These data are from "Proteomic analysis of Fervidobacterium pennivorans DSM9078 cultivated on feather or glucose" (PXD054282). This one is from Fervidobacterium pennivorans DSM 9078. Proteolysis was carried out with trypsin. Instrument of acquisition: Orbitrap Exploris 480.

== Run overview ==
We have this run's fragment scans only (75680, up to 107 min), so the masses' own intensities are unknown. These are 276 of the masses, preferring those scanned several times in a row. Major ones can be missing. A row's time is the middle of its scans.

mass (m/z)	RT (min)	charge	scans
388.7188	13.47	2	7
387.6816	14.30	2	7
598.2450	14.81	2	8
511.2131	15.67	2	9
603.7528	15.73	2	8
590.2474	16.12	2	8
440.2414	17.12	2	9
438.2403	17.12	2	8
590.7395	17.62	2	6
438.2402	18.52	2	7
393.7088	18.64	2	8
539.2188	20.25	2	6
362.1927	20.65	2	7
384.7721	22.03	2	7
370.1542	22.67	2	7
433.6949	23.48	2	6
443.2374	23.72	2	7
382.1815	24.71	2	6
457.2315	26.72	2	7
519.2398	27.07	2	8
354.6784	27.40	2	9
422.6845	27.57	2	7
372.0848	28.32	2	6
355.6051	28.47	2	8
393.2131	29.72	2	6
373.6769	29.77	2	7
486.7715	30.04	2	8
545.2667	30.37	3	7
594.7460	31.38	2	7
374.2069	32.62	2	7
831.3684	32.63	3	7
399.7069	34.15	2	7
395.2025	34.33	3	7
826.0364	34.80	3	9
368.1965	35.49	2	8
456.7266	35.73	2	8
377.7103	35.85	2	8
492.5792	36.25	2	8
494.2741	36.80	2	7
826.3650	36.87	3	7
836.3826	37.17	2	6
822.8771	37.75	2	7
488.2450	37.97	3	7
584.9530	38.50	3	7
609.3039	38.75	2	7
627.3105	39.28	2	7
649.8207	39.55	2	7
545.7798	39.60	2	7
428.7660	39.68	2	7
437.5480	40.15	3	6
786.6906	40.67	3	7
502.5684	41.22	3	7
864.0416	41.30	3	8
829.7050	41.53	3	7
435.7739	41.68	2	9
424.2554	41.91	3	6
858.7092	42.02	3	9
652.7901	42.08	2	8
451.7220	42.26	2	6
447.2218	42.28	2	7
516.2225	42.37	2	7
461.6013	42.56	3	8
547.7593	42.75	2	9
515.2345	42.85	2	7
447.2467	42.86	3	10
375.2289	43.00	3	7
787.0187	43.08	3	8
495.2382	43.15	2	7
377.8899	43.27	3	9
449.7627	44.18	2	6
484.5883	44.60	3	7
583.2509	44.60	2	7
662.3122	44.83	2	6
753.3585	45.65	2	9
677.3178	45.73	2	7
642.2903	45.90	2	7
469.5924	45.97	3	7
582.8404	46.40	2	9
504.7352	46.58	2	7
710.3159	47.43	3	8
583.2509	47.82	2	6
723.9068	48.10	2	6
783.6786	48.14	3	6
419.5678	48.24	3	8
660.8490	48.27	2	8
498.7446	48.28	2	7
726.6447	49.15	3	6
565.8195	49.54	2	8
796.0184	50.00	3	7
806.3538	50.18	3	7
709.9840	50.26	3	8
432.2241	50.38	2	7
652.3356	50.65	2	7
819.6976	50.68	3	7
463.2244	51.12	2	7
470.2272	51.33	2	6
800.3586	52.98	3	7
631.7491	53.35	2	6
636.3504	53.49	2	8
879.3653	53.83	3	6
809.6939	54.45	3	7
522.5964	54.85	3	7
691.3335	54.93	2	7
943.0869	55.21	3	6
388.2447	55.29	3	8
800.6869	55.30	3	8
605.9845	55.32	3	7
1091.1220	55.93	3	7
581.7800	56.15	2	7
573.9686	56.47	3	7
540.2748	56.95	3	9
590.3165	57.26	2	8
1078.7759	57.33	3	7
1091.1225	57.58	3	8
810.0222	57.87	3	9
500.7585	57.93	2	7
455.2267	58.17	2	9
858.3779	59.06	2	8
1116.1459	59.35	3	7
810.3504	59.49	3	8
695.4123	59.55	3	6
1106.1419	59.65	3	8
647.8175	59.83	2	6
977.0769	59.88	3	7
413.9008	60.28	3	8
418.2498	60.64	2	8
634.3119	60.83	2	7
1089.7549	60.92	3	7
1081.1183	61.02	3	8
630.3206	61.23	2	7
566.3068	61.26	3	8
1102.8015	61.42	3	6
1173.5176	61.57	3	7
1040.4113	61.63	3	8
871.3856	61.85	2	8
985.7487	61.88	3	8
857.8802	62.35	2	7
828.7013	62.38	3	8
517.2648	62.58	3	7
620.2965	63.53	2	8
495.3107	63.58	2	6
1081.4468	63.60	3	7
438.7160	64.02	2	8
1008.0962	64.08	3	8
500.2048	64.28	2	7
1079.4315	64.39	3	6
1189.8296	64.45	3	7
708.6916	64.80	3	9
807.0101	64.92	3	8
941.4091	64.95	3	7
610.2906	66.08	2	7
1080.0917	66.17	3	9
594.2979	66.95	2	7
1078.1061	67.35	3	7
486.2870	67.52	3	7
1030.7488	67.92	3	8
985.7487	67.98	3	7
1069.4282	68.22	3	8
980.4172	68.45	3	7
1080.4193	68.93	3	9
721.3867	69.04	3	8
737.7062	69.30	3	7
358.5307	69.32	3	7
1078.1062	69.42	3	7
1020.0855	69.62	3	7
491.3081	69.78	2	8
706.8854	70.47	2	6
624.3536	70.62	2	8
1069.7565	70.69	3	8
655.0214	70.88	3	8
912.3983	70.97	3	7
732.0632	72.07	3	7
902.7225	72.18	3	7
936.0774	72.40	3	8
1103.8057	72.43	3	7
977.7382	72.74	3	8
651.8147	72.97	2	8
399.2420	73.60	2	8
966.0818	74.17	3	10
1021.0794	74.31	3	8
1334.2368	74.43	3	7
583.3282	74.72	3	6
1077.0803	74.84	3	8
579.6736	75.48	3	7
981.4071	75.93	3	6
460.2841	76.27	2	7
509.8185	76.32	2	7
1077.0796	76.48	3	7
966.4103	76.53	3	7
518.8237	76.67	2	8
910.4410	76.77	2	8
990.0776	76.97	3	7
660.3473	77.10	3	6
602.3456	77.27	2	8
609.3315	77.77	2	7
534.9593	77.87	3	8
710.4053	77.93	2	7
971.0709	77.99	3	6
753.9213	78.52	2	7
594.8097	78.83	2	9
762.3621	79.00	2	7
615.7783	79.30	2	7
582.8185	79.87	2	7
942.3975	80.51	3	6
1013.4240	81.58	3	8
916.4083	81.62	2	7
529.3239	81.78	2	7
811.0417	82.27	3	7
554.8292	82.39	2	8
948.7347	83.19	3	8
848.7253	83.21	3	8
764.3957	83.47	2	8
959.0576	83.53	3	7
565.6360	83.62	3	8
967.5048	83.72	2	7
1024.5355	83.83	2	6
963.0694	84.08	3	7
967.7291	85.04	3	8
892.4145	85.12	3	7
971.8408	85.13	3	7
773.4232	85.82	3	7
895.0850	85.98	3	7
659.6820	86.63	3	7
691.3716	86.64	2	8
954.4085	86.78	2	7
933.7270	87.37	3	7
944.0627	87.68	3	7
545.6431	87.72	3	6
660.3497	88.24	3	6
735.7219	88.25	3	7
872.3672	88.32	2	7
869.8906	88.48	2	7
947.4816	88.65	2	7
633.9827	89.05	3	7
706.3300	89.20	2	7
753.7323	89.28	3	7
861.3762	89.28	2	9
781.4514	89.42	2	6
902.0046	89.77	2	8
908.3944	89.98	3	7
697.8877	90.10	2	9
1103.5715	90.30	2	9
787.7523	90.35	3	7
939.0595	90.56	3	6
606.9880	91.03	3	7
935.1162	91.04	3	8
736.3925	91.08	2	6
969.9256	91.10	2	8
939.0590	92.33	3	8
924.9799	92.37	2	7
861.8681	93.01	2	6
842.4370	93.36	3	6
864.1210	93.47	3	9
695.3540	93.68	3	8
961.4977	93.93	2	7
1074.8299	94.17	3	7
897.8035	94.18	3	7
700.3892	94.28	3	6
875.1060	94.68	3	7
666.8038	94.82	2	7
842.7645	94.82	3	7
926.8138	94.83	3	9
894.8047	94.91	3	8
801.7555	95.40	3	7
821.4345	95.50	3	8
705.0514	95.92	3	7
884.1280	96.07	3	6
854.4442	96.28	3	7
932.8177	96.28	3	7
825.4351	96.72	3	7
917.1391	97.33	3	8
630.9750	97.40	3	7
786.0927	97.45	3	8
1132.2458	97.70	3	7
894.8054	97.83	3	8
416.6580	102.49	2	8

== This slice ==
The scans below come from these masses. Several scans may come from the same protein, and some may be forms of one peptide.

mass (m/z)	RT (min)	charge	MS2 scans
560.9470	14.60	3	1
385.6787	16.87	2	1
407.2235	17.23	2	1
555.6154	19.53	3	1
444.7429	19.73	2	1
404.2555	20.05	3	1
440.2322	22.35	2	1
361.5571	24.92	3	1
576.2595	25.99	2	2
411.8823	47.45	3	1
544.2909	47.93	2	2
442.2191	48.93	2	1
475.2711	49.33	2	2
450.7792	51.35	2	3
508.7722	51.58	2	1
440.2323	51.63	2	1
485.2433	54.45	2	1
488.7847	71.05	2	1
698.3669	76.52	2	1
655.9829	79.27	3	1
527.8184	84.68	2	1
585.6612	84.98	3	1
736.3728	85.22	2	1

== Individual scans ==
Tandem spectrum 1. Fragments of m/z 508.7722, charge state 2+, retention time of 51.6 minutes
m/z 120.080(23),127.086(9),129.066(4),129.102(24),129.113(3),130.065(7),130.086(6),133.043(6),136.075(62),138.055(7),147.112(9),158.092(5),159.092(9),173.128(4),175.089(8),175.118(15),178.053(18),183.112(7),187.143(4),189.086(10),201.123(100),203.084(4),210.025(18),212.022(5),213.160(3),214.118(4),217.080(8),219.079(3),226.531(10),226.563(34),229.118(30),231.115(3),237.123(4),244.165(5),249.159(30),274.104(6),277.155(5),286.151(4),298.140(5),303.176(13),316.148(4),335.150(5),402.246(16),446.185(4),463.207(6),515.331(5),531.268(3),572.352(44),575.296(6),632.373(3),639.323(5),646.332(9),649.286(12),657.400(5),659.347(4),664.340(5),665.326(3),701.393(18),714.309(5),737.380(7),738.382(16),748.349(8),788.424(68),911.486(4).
Leading candidate: DLSEGLVGAR (99%)
Source protein: Uncharacterized protein (Ferpe_0449, H9UAP6)
Peak assignments:
a2	201.123
y8	788.424
y6	572.352
b2	229.118
y7	701.393
y4	402.246
y1	175.118
y3	303.176
int SE-CO	189.086
int SE	217.080
int SEG	274.104
y5	515.331
y1-NH3	158.092
b3-H2O	298.140
b3	316.148
int GA	129.066
y3-NH3	286.151
int LV	213.160
Imm-R	129.113

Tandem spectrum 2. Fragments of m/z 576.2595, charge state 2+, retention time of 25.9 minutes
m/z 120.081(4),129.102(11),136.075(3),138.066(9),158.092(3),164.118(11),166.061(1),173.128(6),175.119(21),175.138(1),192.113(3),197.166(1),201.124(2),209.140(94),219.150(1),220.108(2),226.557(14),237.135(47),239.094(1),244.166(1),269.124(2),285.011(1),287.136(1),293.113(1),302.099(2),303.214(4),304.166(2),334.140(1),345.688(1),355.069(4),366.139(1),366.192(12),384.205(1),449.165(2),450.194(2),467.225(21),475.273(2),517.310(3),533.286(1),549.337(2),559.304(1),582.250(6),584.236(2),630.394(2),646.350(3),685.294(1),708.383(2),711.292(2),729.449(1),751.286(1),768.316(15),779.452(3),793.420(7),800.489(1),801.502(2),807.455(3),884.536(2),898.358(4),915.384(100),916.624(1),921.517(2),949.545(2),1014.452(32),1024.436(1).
Leading candidate: HVFGEDYER (99%)
Source protein: Membrane protein insertase YidC (yidC, H9UCU1)
Peak assignments:
y7	915.384
a2	209.140
b2	237.135
y8	1014.452
y3	467.225
y1	175.119
y6	768.316
b3-H2O	366.192
y4	582.250
y7-NH3	898.358
Imm-F	120.081
Imm-Y	136.075
y1-NH3	158.092
int GED	302.099
y5	711.292
int FGED	449.165
y3-NH3	450.194
int VFG	304.166
b3	384.205
y2-NH3	287.136
y6-NH3	751.286
b6	685.294
int YE	293.113
int FGE	334.140
Probably co-isolated: LRHAETVKFETQLR [z=3] - y4 517.310, y5 646.350, b6 708.383, y6 793.420, y7 921.517

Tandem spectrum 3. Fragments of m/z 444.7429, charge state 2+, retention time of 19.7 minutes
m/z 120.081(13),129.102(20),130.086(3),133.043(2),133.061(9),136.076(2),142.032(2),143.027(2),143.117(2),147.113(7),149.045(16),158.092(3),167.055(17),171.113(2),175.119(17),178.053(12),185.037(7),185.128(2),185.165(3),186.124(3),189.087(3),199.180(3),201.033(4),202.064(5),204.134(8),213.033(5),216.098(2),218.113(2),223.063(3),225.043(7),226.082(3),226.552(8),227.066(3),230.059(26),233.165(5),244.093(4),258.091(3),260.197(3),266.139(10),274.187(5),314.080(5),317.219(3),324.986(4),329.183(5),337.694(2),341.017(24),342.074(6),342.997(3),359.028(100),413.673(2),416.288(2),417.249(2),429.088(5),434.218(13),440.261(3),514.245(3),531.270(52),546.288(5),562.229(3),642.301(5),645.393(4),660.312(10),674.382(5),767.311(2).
Leading candidate: DQTQVIGK (75%); else other (25%)
Source protein: Membrane protein insertase YidC (yidC, H9UCU1), if the peptide is right
Peak assignments:
y1-H2O	129.102
y2	204.134
y1	147.113
y6	645.393
b2	244.093
y1-NH3	130.086
y2-H2O	186.124
y3	317.219
b2-H2O	226.082
b2-NH3	227.066
a2	216.098
y4	416.288

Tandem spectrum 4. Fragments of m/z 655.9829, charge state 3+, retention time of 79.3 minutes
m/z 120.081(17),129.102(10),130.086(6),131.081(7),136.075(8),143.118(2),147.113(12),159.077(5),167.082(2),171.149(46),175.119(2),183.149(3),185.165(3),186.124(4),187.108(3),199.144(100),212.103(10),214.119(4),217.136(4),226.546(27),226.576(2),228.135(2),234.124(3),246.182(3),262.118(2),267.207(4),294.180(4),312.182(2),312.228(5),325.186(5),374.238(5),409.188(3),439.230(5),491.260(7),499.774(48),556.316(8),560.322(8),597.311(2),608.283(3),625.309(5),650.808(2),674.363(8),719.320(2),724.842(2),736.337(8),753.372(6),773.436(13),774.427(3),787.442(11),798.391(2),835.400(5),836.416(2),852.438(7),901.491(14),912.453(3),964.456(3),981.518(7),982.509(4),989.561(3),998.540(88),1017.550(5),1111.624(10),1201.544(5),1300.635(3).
Leading candidate: SAVNFFVSFRPDKDYSS (35%); else other (65%)
Source protein: Membrane protein insertase YidC (yidC, H9UCU1), if the peptide is right
Peak assignments:
Imm-F	120.081
Imm-Y	136.075
b8	852.438
a2	131.081
b2	159.077
y10	1201.544
b8-NH3	835.400
y11	1300.635
y11++	650.808

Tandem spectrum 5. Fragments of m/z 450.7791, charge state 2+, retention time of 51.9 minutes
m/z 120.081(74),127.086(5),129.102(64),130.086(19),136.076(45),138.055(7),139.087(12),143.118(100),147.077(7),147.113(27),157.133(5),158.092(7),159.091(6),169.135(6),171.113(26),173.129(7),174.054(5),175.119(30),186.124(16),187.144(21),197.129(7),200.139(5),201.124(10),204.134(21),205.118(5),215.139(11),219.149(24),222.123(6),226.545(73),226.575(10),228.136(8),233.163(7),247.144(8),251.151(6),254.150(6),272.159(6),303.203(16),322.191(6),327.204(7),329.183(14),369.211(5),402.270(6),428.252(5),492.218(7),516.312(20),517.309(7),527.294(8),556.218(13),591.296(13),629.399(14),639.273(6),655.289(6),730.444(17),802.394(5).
Leading candidate: GLTLNVVGK (99%)
Source protein: Uncharacterized protein (Ferpe_0449, H9UAP6)
Peak assignments:
a2	143.118
y1-H2O	129.102
y1	147.113
b2	171.113
y2	204.134
y5	516.312
y1-NH3	130.086
y7	730.444
y2-H2O	186.124
y3	303.203
y6	629.399
int TLN	329.183
int LNV	327.204
y4	402.270
b3-H2O	254.150
b3	272.159
int TLNV	428.252

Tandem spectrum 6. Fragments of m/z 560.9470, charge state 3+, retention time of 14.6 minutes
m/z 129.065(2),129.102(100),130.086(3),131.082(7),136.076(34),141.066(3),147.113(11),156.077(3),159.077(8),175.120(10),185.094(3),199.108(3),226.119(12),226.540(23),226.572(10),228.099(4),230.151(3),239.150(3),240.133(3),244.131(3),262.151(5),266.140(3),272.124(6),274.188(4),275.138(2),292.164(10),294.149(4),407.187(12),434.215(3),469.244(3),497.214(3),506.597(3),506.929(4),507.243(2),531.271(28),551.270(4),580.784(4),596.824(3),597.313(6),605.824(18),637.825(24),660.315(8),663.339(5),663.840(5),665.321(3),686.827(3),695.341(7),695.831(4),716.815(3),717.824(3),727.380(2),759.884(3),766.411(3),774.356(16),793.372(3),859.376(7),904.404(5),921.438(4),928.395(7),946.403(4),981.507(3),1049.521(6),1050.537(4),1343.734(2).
Leading candidate: YKDPQKQQEELM[+15.9949]K (99%)
Source protein: Membrane protein insertase YidC (yidC, H9UCU1)
Peak assignments:
y1-H2O	129.102
Imm-Y	136.076
y10++	637.825
y10-CH4SO++	605.824
b3	407.187
y1	147.113
b2	292.164
y11++	695.341
y8	1049.521
y11-CH4SO++ M+1	663.840
y11-CH4SO++	663.339
y7-NH3	904.404
y7	921.438
y2	294.149
y9-NH3++	580.784
y12+++ M+1	506.929
y2-CH4SO	230.151
y5	665.321
y11-NH3++	686.827
y1-NH3	130.086
y12+++	506.597
y6	793.372
int KDPQ	469.244
b2-NH3	275.138

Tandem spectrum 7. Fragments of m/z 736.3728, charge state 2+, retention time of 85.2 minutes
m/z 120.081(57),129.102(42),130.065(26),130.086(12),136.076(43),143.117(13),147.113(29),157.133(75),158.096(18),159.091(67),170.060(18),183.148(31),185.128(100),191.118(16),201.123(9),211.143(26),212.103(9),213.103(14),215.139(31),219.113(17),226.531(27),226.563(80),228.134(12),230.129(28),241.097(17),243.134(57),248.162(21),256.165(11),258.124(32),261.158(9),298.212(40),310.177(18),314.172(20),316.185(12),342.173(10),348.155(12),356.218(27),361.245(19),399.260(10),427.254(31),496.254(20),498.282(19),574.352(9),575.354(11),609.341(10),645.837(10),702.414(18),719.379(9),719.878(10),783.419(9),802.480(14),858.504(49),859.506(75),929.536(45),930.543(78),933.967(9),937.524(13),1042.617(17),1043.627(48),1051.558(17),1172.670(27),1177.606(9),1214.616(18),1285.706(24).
Leading candidate: WAYNGTGILWYK (99%)
Source protein: Uncharacterized protein (Ferpe_0449, H9UAP6)
Peak assignments:
Imm-W	159.091
Imm-Y	136.076
y1-H2O	129.102
b2	258.124
y1	147.113
a2	230.129
y3	496.254
y2	310.177
y10	1214.616
y9	1051.558
y8	937.524
y1-NH3	130.086
y4	609.341
Probably co-isolated: AILELAGVQNVLTK [z=2] - b2 185.128, y2 248.162, b3 298.212, y3 361.245, b4 427.254, y5 574.352, y6 702.414, y8 858.504

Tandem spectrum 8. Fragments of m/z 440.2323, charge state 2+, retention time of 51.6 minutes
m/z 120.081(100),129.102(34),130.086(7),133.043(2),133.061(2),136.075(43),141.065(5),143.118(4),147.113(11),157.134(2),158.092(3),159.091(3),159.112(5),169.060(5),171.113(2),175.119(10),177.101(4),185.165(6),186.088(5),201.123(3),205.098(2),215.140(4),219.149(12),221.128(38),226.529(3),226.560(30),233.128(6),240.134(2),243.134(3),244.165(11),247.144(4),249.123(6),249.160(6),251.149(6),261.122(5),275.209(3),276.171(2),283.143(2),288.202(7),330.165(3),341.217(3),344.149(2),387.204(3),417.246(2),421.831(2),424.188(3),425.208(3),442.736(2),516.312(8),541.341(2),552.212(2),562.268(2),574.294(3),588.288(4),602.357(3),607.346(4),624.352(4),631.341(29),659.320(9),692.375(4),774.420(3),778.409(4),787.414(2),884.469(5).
Leading candidate: TFDVEIR (99%)
Source protein: Membrane protein insertase YidC (yidC, H9UCU1)
Peak assignments:
Imm-F	120.081
a2	221.128
y5	631.341
y1	175.119
y4	516.312
y2	288.202
b2	249.123
y6	778.409
y1-NH3	158.092
y3	417.246

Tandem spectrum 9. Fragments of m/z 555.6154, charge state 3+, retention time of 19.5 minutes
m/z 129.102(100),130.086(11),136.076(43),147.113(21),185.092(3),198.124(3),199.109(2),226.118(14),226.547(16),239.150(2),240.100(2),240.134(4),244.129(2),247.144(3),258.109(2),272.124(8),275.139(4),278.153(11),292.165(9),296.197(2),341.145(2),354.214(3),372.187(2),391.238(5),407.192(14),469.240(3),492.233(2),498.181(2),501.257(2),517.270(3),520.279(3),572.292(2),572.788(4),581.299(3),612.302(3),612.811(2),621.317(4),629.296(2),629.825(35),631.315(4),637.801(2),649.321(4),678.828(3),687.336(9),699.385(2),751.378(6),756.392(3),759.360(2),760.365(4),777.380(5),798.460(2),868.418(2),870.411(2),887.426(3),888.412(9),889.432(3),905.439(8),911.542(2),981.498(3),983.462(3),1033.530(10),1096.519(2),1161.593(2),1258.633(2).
Relative to scan 6, this peptide measures about 15.99 Da lighter. The peaks in common include that scan's b2, b3 and y1. Shifted by that mass: that scan's y2 to 278.153, y5 to 649.321, y6 to 777.380, y7 to 905.439, y8 to 1033.530.
Leading candidate: YKDPQKQQEELMK (99%)
Source protein: Membrane protein insertase YidC (yidC, H9UCU1)
Peak assignments:
y1-H2O	129.102
Imm-Y	136.076
y10++	629.825
y1	147.113
b3	407.192
int PQ	226.118
y1-NH3	130.086
y2	278.153
y8	1033.530
y7-NH3	888.412
b2	292.165
y11++	687.336
y7	905.439
y6	777.380
y3	391.238
y9-NH3++	572.788
y5-H2O	631.315
y10-NH3++	621.317
b2-NH3	275.139
y5	649.321
y7-H2O	887.426
y11-NH3++	678.828
y4	520.279
int PQK	354.214
y8++	517.270
int KDPQ	469.240
int PQ-CO	198.124
y9++	581.299
int KD	244.129
y12+++	501.257
int DPQ	341.145
b10-NH3++	629.296
b6-NH3++	372.187
y10	1258.633
y9-H2O++	572.292
int QE-H2O	240.100
b10++	637.801
y9	1161.593
int QE	258.109

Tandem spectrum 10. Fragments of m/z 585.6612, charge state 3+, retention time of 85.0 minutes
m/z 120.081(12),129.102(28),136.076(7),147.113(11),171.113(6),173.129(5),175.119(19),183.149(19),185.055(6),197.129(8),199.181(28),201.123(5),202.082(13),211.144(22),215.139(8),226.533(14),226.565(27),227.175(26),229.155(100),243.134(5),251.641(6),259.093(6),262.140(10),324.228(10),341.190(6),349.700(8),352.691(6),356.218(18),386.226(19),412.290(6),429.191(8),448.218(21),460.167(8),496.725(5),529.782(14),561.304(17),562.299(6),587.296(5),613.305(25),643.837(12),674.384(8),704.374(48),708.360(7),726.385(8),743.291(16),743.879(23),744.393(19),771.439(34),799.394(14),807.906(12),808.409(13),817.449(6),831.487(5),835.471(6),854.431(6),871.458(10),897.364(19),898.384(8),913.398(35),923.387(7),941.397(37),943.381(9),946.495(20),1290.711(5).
Leading candidate: SNEEIKVALPLIWDK (99%)
Source protein: Membrane protein insertase YidC (yidC, H9UCU1)
Peak assignments:
y6	771.439
y1-H2O	129.102
y3	448.218
y6++	386.226
y4	561.304
b2	202.082
y1	147.113
b8	871.458
y2	262.140
y5	674.384
b4	460.167
b8-NH3	854.431
b2-NH3	185.055

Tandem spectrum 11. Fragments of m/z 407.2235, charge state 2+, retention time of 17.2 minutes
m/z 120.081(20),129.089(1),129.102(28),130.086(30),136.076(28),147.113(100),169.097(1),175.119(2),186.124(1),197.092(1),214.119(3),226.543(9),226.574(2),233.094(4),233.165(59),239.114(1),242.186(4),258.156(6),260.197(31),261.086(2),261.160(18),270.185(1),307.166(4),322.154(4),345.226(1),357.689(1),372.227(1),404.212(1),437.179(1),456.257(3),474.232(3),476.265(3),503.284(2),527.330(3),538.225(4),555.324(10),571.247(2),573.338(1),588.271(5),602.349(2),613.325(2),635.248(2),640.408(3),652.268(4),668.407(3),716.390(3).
Leading candidate: VTHMLGR (90%)
Source protein: Membrane protein insertase YidC (yidC, H9UCU1)
Peak assignments:
y5++	307.166
y4	476.265
y5	613.325
y1	175.119
y6++	357.689
y3	345.226

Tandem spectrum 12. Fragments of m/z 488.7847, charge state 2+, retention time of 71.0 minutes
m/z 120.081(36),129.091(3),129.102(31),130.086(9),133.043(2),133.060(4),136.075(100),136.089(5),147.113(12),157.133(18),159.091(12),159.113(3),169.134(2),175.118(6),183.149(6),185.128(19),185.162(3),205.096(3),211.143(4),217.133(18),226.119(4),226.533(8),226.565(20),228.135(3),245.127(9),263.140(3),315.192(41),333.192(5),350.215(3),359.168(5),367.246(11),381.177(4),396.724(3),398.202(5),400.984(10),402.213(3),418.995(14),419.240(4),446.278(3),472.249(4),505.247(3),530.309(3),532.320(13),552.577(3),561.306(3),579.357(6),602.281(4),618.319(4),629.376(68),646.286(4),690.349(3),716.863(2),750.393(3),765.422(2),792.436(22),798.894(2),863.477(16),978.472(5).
Leading candidate: LAYPIRPF (99%)
Source protein: Uncharacterized protein (Ferpe_0449, H9UAP6)
Peak assignments:
Imm-Y	136.075
y5	629.376
y5++	315.192
Imm-F	120.081
y6	792.436
b2	185.128
a2	157.133
y7	863.477
y4	532.320
int PIR	367.246
y2-H2O	245.127
int PI-CO	183.149
y3	419.240
int PI	211.143
y6++	396.724
y3-NH3	402.213
y2	263.140
int YPIR	530.309

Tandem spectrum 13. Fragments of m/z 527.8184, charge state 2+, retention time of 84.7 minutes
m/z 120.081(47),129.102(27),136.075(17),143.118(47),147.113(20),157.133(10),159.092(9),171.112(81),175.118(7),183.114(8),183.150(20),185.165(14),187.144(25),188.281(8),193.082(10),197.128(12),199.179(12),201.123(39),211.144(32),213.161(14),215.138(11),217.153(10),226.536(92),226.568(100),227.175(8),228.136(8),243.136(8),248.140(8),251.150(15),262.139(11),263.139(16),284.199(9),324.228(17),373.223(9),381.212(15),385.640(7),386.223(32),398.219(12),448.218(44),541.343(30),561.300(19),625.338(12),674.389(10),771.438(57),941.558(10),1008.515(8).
Relative to scan 10, this peptide measures about 700.34 Da lighter. Shared peaks include scan 10's y1, y2, y3, y4, y5, y6 and y6++. Shifted by that mass: that scan's b8 to 171.112 (b2 here).
Leading candidate: VALPLIWDK (99%)
Source protein: Membrane protein insertase YidC (yidC, H9UCU1)
Peak assignments:
b2	171.112
y6	771.438
a2	143.118
y3	448.218
y6++	386.223
y1-H2O	129.102
y1	147.113
y4	561.300
int LPL	324.228
y2	262.139
y5	674.389
b3	284.199
Imm-W	159.092

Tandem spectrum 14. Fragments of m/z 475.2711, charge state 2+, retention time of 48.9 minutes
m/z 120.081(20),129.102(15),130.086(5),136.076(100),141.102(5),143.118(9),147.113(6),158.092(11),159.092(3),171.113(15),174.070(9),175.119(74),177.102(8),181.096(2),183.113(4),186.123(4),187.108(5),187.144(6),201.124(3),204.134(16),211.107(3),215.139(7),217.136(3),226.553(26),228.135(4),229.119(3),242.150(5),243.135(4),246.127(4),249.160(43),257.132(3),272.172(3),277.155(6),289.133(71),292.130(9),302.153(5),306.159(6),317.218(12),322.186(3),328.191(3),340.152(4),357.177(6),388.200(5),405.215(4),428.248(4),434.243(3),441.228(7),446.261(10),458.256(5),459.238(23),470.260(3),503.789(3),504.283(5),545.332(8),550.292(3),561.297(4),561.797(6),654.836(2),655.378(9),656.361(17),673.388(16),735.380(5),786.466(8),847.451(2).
Leading candidate: YLQVELGK (99%)
Source protein: Membrane protein insertase YidC (yidC, H9UCU1)
Peak assignments:
Imm-Y	136.076
a2	249.160
y6-NH3	656.361
y6	673.388
y2	204.134
y1-H2O	129.102
y3	317.218
y4	446.261
y6-H2O	655.378
y5	545.332
y7	786.466
y1	147.113
int QVE	357.177
b2	277.155
y1-NH3	130.086
y2-NH3	187.108
b4	504.283
b3	405.215
y2-H2O	186.123
y4-H2O	428.248
y6-H2O++	328.191
int LQVE	470.260

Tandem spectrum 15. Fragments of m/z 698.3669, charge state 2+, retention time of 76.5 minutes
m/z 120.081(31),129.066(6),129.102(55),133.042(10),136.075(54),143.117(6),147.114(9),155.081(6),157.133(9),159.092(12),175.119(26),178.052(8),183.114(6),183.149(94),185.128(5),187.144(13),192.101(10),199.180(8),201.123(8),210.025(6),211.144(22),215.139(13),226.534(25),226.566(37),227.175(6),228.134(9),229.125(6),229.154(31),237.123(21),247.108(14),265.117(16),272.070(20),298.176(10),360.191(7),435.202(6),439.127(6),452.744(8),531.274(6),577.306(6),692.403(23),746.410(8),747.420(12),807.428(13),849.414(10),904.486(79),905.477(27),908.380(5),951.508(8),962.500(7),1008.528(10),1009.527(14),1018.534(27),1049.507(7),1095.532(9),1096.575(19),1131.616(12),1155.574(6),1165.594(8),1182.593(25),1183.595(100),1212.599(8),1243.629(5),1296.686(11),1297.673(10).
Leading candidate: YTINPDFSLAVR (99%)
Source protein: Uncharacterized protein (Ferpe_0449, H9UAP6)
Peak assignments:
y8	904.486
Imm-Y	136.075
Imm-F	120.081
y9	1018.534
y1	175.119
y6	692.403
a2	237.123
b2	265.117
b2-H2O	247.108
y7	807.428
y10	1131.616
y8++	452.744
b3-H2O	360.191

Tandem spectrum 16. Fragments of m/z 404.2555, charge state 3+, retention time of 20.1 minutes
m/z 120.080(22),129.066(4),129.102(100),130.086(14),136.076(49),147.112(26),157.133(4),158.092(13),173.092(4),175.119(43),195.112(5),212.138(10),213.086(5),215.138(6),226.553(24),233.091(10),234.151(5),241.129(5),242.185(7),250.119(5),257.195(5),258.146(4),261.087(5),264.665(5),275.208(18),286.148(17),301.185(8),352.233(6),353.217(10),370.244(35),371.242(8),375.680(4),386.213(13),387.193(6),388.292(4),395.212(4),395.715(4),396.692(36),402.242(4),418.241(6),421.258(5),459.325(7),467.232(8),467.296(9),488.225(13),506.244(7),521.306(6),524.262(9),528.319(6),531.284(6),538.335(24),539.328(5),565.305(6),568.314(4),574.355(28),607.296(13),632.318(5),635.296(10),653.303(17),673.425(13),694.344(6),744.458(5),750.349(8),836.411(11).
Leading candidate: KLQPAVDAIKK (99%)
Source protein: Membrane protein insertase YidC (yidC, H9UCU1)
Peak assignments:
y1-H2O	129.102
b3	370.244
y5	574.355
y1	147.112
b5	538.335
y2	275.208
y1-NH3	130.086
y6	673.425
b3-NH3	353.217
b4	467.296
y4	459.325
b2	242.185
b5-NH3	521.306
b3-H2O	352.233
y8++	421.258
y2-H2O	257.195
y7	744.458
b4++	234.151
y3	388.292

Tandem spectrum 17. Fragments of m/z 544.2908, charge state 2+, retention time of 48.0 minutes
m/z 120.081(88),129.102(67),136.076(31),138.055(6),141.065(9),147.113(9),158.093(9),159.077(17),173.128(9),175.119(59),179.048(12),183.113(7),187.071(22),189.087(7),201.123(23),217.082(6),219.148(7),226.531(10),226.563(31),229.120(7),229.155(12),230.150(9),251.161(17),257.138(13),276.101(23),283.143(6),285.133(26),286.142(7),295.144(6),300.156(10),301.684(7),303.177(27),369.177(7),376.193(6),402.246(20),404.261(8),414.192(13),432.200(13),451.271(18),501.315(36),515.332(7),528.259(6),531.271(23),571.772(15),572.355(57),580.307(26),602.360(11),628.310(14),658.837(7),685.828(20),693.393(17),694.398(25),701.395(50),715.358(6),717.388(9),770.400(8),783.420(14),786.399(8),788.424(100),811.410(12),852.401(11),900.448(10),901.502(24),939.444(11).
Compared with scan 1, the neutral mass is about 71.04 Da heavier. Shared peaks include scan 1's y1, y3, y4, y5, y6, y7 and y8. Moved by the same mass: that scan's b2 to 300.156 (b3 here).
Leading candidate: ADLSEGLVGAR (99%)
Source protein: Uncharacterized protein (Ferpe_0449, H9UAP6)
Peak assignments:
y8	788.424
y1	175.119
y6	572.355
y7	701.395
y3	303.177
y9	901.502
b2	187.071
y4	402.246
a2	159.077
b3	300.156
y1-NH3	158.093
b4-H2O	369.177
y5	515.332

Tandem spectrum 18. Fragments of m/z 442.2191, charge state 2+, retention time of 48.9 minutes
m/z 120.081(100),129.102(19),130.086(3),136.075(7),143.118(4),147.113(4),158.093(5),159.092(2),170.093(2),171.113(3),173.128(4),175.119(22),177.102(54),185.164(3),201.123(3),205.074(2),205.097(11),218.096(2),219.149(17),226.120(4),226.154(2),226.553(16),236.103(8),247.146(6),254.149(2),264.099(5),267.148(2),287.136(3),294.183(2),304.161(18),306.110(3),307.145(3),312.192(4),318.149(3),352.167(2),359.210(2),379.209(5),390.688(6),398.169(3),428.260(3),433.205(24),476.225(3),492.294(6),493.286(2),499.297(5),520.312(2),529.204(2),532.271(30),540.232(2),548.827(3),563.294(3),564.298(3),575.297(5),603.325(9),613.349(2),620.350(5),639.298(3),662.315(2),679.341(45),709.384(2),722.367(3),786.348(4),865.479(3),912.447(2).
Leading candidate: GFFVEER (98%)
Source protein: Membrane protein insertase YidC (yidC, H9UCU1)
Peak assignments:
Imm-F	120.081
a2	177.102
y5	679.341
y4	532.271
y3	433.205
y1	175.119
y2	304.161
int FV-CO	219.149
b2	205.097
int FV	247.146
y1-NH3	158.093
y2-NH3	287.136
b3	352.167
y5-NH3	662.315

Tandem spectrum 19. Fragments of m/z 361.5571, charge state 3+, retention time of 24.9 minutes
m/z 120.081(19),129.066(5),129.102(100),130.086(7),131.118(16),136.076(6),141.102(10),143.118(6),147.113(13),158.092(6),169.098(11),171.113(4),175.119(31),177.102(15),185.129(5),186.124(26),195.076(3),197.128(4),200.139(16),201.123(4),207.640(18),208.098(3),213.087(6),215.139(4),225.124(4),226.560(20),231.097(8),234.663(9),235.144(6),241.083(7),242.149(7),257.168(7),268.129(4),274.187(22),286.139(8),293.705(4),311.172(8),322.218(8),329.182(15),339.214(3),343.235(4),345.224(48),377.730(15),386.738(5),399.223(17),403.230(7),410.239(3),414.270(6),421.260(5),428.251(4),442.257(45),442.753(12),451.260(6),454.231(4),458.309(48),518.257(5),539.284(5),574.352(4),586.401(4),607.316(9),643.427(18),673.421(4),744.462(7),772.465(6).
Against scan 16, this peptide measures about 128.10 Da lighter. The peaks in common include that scan's y1, y5, y6, y7 and y8++. Moved by the same mass: scan 16's b3 to 242.149 (b2 here), b5 to 410.239 (b4 here).
Leading candidate: LQPAVDAIKK (85%); else other (15%)
Source protein: Membrane protein insertase YidC (yidC, H9UCU1)
Peak assignments:
y1-H2O	129.102
y1	147.113
y1-NH3	130.086
b2	242.149
y7	744.462
y8++	421.260
y6	673.421
b2-NH3	225.124
y5	574.352
b4	410.239

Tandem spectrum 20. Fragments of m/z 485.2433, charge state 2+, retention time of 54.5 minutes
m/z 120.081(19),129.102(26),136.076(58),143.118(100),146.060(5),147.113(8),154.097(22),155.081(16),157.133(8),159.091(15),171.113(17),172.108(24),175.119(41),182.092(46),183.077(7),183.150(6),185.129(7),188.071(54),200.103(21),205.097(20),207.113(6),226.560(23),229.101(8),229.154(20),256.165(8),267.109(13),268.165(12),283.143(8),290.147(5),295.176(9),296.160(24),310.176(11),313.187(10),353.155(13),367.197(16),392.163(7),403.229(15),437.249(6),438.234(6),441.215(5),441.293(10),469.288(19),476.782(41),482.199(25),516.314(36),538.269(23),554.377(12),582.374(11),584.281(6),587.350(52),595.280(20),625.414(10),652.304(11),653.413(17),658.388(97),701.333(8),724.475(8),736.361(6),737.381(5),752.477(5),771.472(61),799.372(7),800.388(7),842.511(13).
Leading candidate: GISQHELW (50%); else other (50%)
Source protein: Membrane protein insertase YidC (yidC, H9UCU1), if the peptide is right
Peak assignments:
a2	143.118
y1	205.097
b2	171.113
Imm-W	159.091
b6	652.304
y6	799.372
y4	584.281

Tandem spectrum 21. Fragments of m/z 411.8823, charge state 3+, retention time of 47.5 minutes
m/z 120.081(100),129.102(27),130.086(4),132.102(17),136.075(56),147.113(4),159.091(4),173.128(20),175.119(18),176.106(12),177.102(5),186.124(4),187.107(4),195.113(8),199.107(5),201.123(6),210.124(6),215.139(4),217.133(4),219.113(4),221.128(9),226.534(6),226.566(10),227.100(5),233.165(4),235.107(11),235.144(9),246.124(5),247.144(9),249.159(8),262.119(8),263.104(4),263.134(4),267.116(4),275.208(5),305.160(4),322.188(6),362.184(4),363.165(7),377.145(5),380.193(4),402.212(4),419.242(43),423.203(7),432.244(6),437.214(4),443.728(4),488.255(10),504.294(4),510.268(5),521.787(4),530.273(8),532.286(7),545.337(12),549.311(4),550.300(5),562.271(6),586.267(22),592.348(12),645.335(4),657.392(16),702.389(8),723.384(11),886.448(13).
Leading candidate: FTVYMGPYKK (98%)
Source protein: Membrane protein insertase YidC (yidC, H9UCU1)
Peak assignments:
Imm-F	120.081
Imm-Y	136.075
y1-H2O	129.102
y7	886.448
y5	592.348
y6	723.384
a2	221.128
y2	275.208
y1-NH3	130.086
y7++	443.728
y1	147.113

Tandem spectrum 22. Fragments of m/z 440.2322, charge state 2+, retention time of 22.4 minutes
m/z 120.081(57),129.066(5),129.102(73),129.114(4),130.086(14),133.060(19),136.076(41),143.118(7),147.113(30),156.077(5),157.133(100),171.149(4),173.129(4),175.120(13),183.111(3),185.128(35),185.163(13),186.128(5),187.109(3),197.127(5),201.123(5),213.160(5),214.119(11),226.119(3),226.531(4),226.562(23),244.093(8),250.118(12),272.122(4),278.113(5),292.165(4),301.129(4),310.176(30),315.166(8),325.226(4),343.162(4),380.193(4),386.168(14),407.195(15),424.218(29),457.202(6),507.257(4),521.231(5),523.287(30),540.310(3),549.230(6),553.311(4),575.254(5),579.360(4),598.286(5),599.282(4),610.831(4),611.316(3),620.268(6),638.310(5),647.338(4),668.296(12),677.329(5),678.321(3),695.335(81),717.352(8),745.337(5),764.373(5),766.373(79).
Leading candidate: LAGDVNYK (99%)
Source protein: Uncharacterized protein (Ferpe_0449, H9UAP6)
Peak assignments:
a2	157.133
y6	695.335
y7	766.373
y1-H2O	129.102
Imm-Y	136.076
b2	185.128
y4	523.287
y1	147.113
y2	310.176
y3	424.218
y3-NH3	407.195
y1-NH3	130.086
int GDVN	386.168
int NY-CO	250.118
int VN	214.119
int AGD	244.093
y5	638.310
y6-H2O	677.329
int NY	278.113
int AG	129.066
y2-H2O	292.165
int AGDV	343.162
int GDV	272.122

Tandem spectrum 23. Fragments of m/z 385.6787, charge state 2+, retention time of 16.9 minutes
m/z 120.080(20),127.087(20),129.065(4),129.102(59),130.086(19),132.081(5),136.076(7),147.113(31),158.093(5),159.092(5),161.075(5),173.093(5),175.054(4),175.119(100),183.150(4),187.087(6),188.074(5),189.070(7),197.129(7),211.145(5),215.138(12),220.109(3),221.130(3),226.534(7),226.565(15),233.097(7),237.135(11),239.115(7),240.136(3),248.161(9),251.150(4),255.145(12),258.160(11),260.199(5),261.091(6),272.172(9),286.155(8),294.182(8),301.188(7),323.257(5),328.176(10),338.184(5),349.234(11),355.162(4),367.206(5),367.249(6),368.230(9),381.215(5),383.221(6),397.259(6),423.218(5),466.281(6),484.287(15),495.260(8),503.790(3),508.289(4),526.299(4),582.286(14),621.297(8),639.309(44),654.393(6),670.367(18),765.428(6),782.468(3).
Leading candidate: MGSGGSFK (99%)
Source protein: Uncharacterized protein (Ferpe_0449, H9UAP6)
Peak assignments:
y1-H2O	129.102
y7	639.309
y1	147.113
Imm-F	120.080
y1-NH3	130.086
y6	582.286
y2	294.182
y5	495.260
y7-H2O	621.297
b2	189.070
a2	161.075
y3	381.215

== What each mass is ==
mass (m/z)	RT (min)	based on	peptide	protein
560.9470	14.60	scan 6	YKDPQKQQEELM[+15.9949]K	yidC
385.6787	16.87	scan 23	MGSGGSFK	Uncharacterized protein (H9UAP6)
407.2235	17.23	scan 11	VTHMLGR	yidC
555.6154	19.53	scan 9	YKDPQKQQEELMK	yidC
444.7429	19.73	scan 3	DQTQVIGK (uncertain)	yidC, if the peptide is right
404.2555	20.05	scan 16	KLQPAVDAIKK	yidC
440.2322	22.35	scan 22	LAGDVNYK	Uncharacterized protein (H9UAP6)
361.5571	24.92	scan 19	LQPAVDAIKK	yidC
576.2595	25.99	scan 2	HVFGEDYER	yidC
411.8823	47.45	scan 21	FTVYMGPYKK	yidC
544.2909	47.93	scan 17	ADLSEGLVGAR	Uncharacterized protein (H9UAP6)
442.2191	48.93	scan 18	GFFVEER	yidC
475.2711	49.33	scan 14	YLQVELGK	yidC
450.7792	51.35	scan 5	GLTLNVVGK	Uncharacterized protein (H9UAP6)
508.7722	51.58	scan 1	DLSEGLVGAR	Uncharacterized protein (H9UAP6)
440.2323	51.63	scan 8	TFDVEIR	yidC
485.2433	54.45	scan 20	GISQHELW (uncertain)	yidC, if the peptide is right
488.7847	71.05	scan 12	LAYPIRPF	Uncharacterized protein (H9UAP6)
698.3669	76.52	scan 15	YTINPDFSLAVR	Uncharacterized protein (H9UAP6)
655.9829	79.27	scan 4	SAVNFFVSFRPDKDYSS (only a guess)	yidC, if the peptide is right
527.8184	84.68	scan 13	VALPLIWDK	yidC
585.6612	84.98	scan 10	SNEEIKVALPLIWDK	yidC
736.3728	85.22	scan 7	WAYNGTGILWYK	Uncharacterized protein (H9UAP6)

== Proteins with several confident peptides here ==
- Scans 1, 5, 7, 12, 15, 17, 22 and 23: 8 peptides of Uncharacterized protein (Ferpe_0449, H9UAP6). These scans cover residues 32-43, 108-127, 166-193 and 242-249 of its 305 residues.
- Scans 2, 6, 8, 9, 10, 11, 13, 14, 16, 18, 19 and 21: 11 peptides of Membrane protein insertase YidC (yidC, H9UCU1). These scans cover residues 23-29, 39-46, 53-59, 130-151, 192-201, 206-214, 281-291 and 293-305 of its 448 residues. Scans 3, 4 and 20 may belong here too.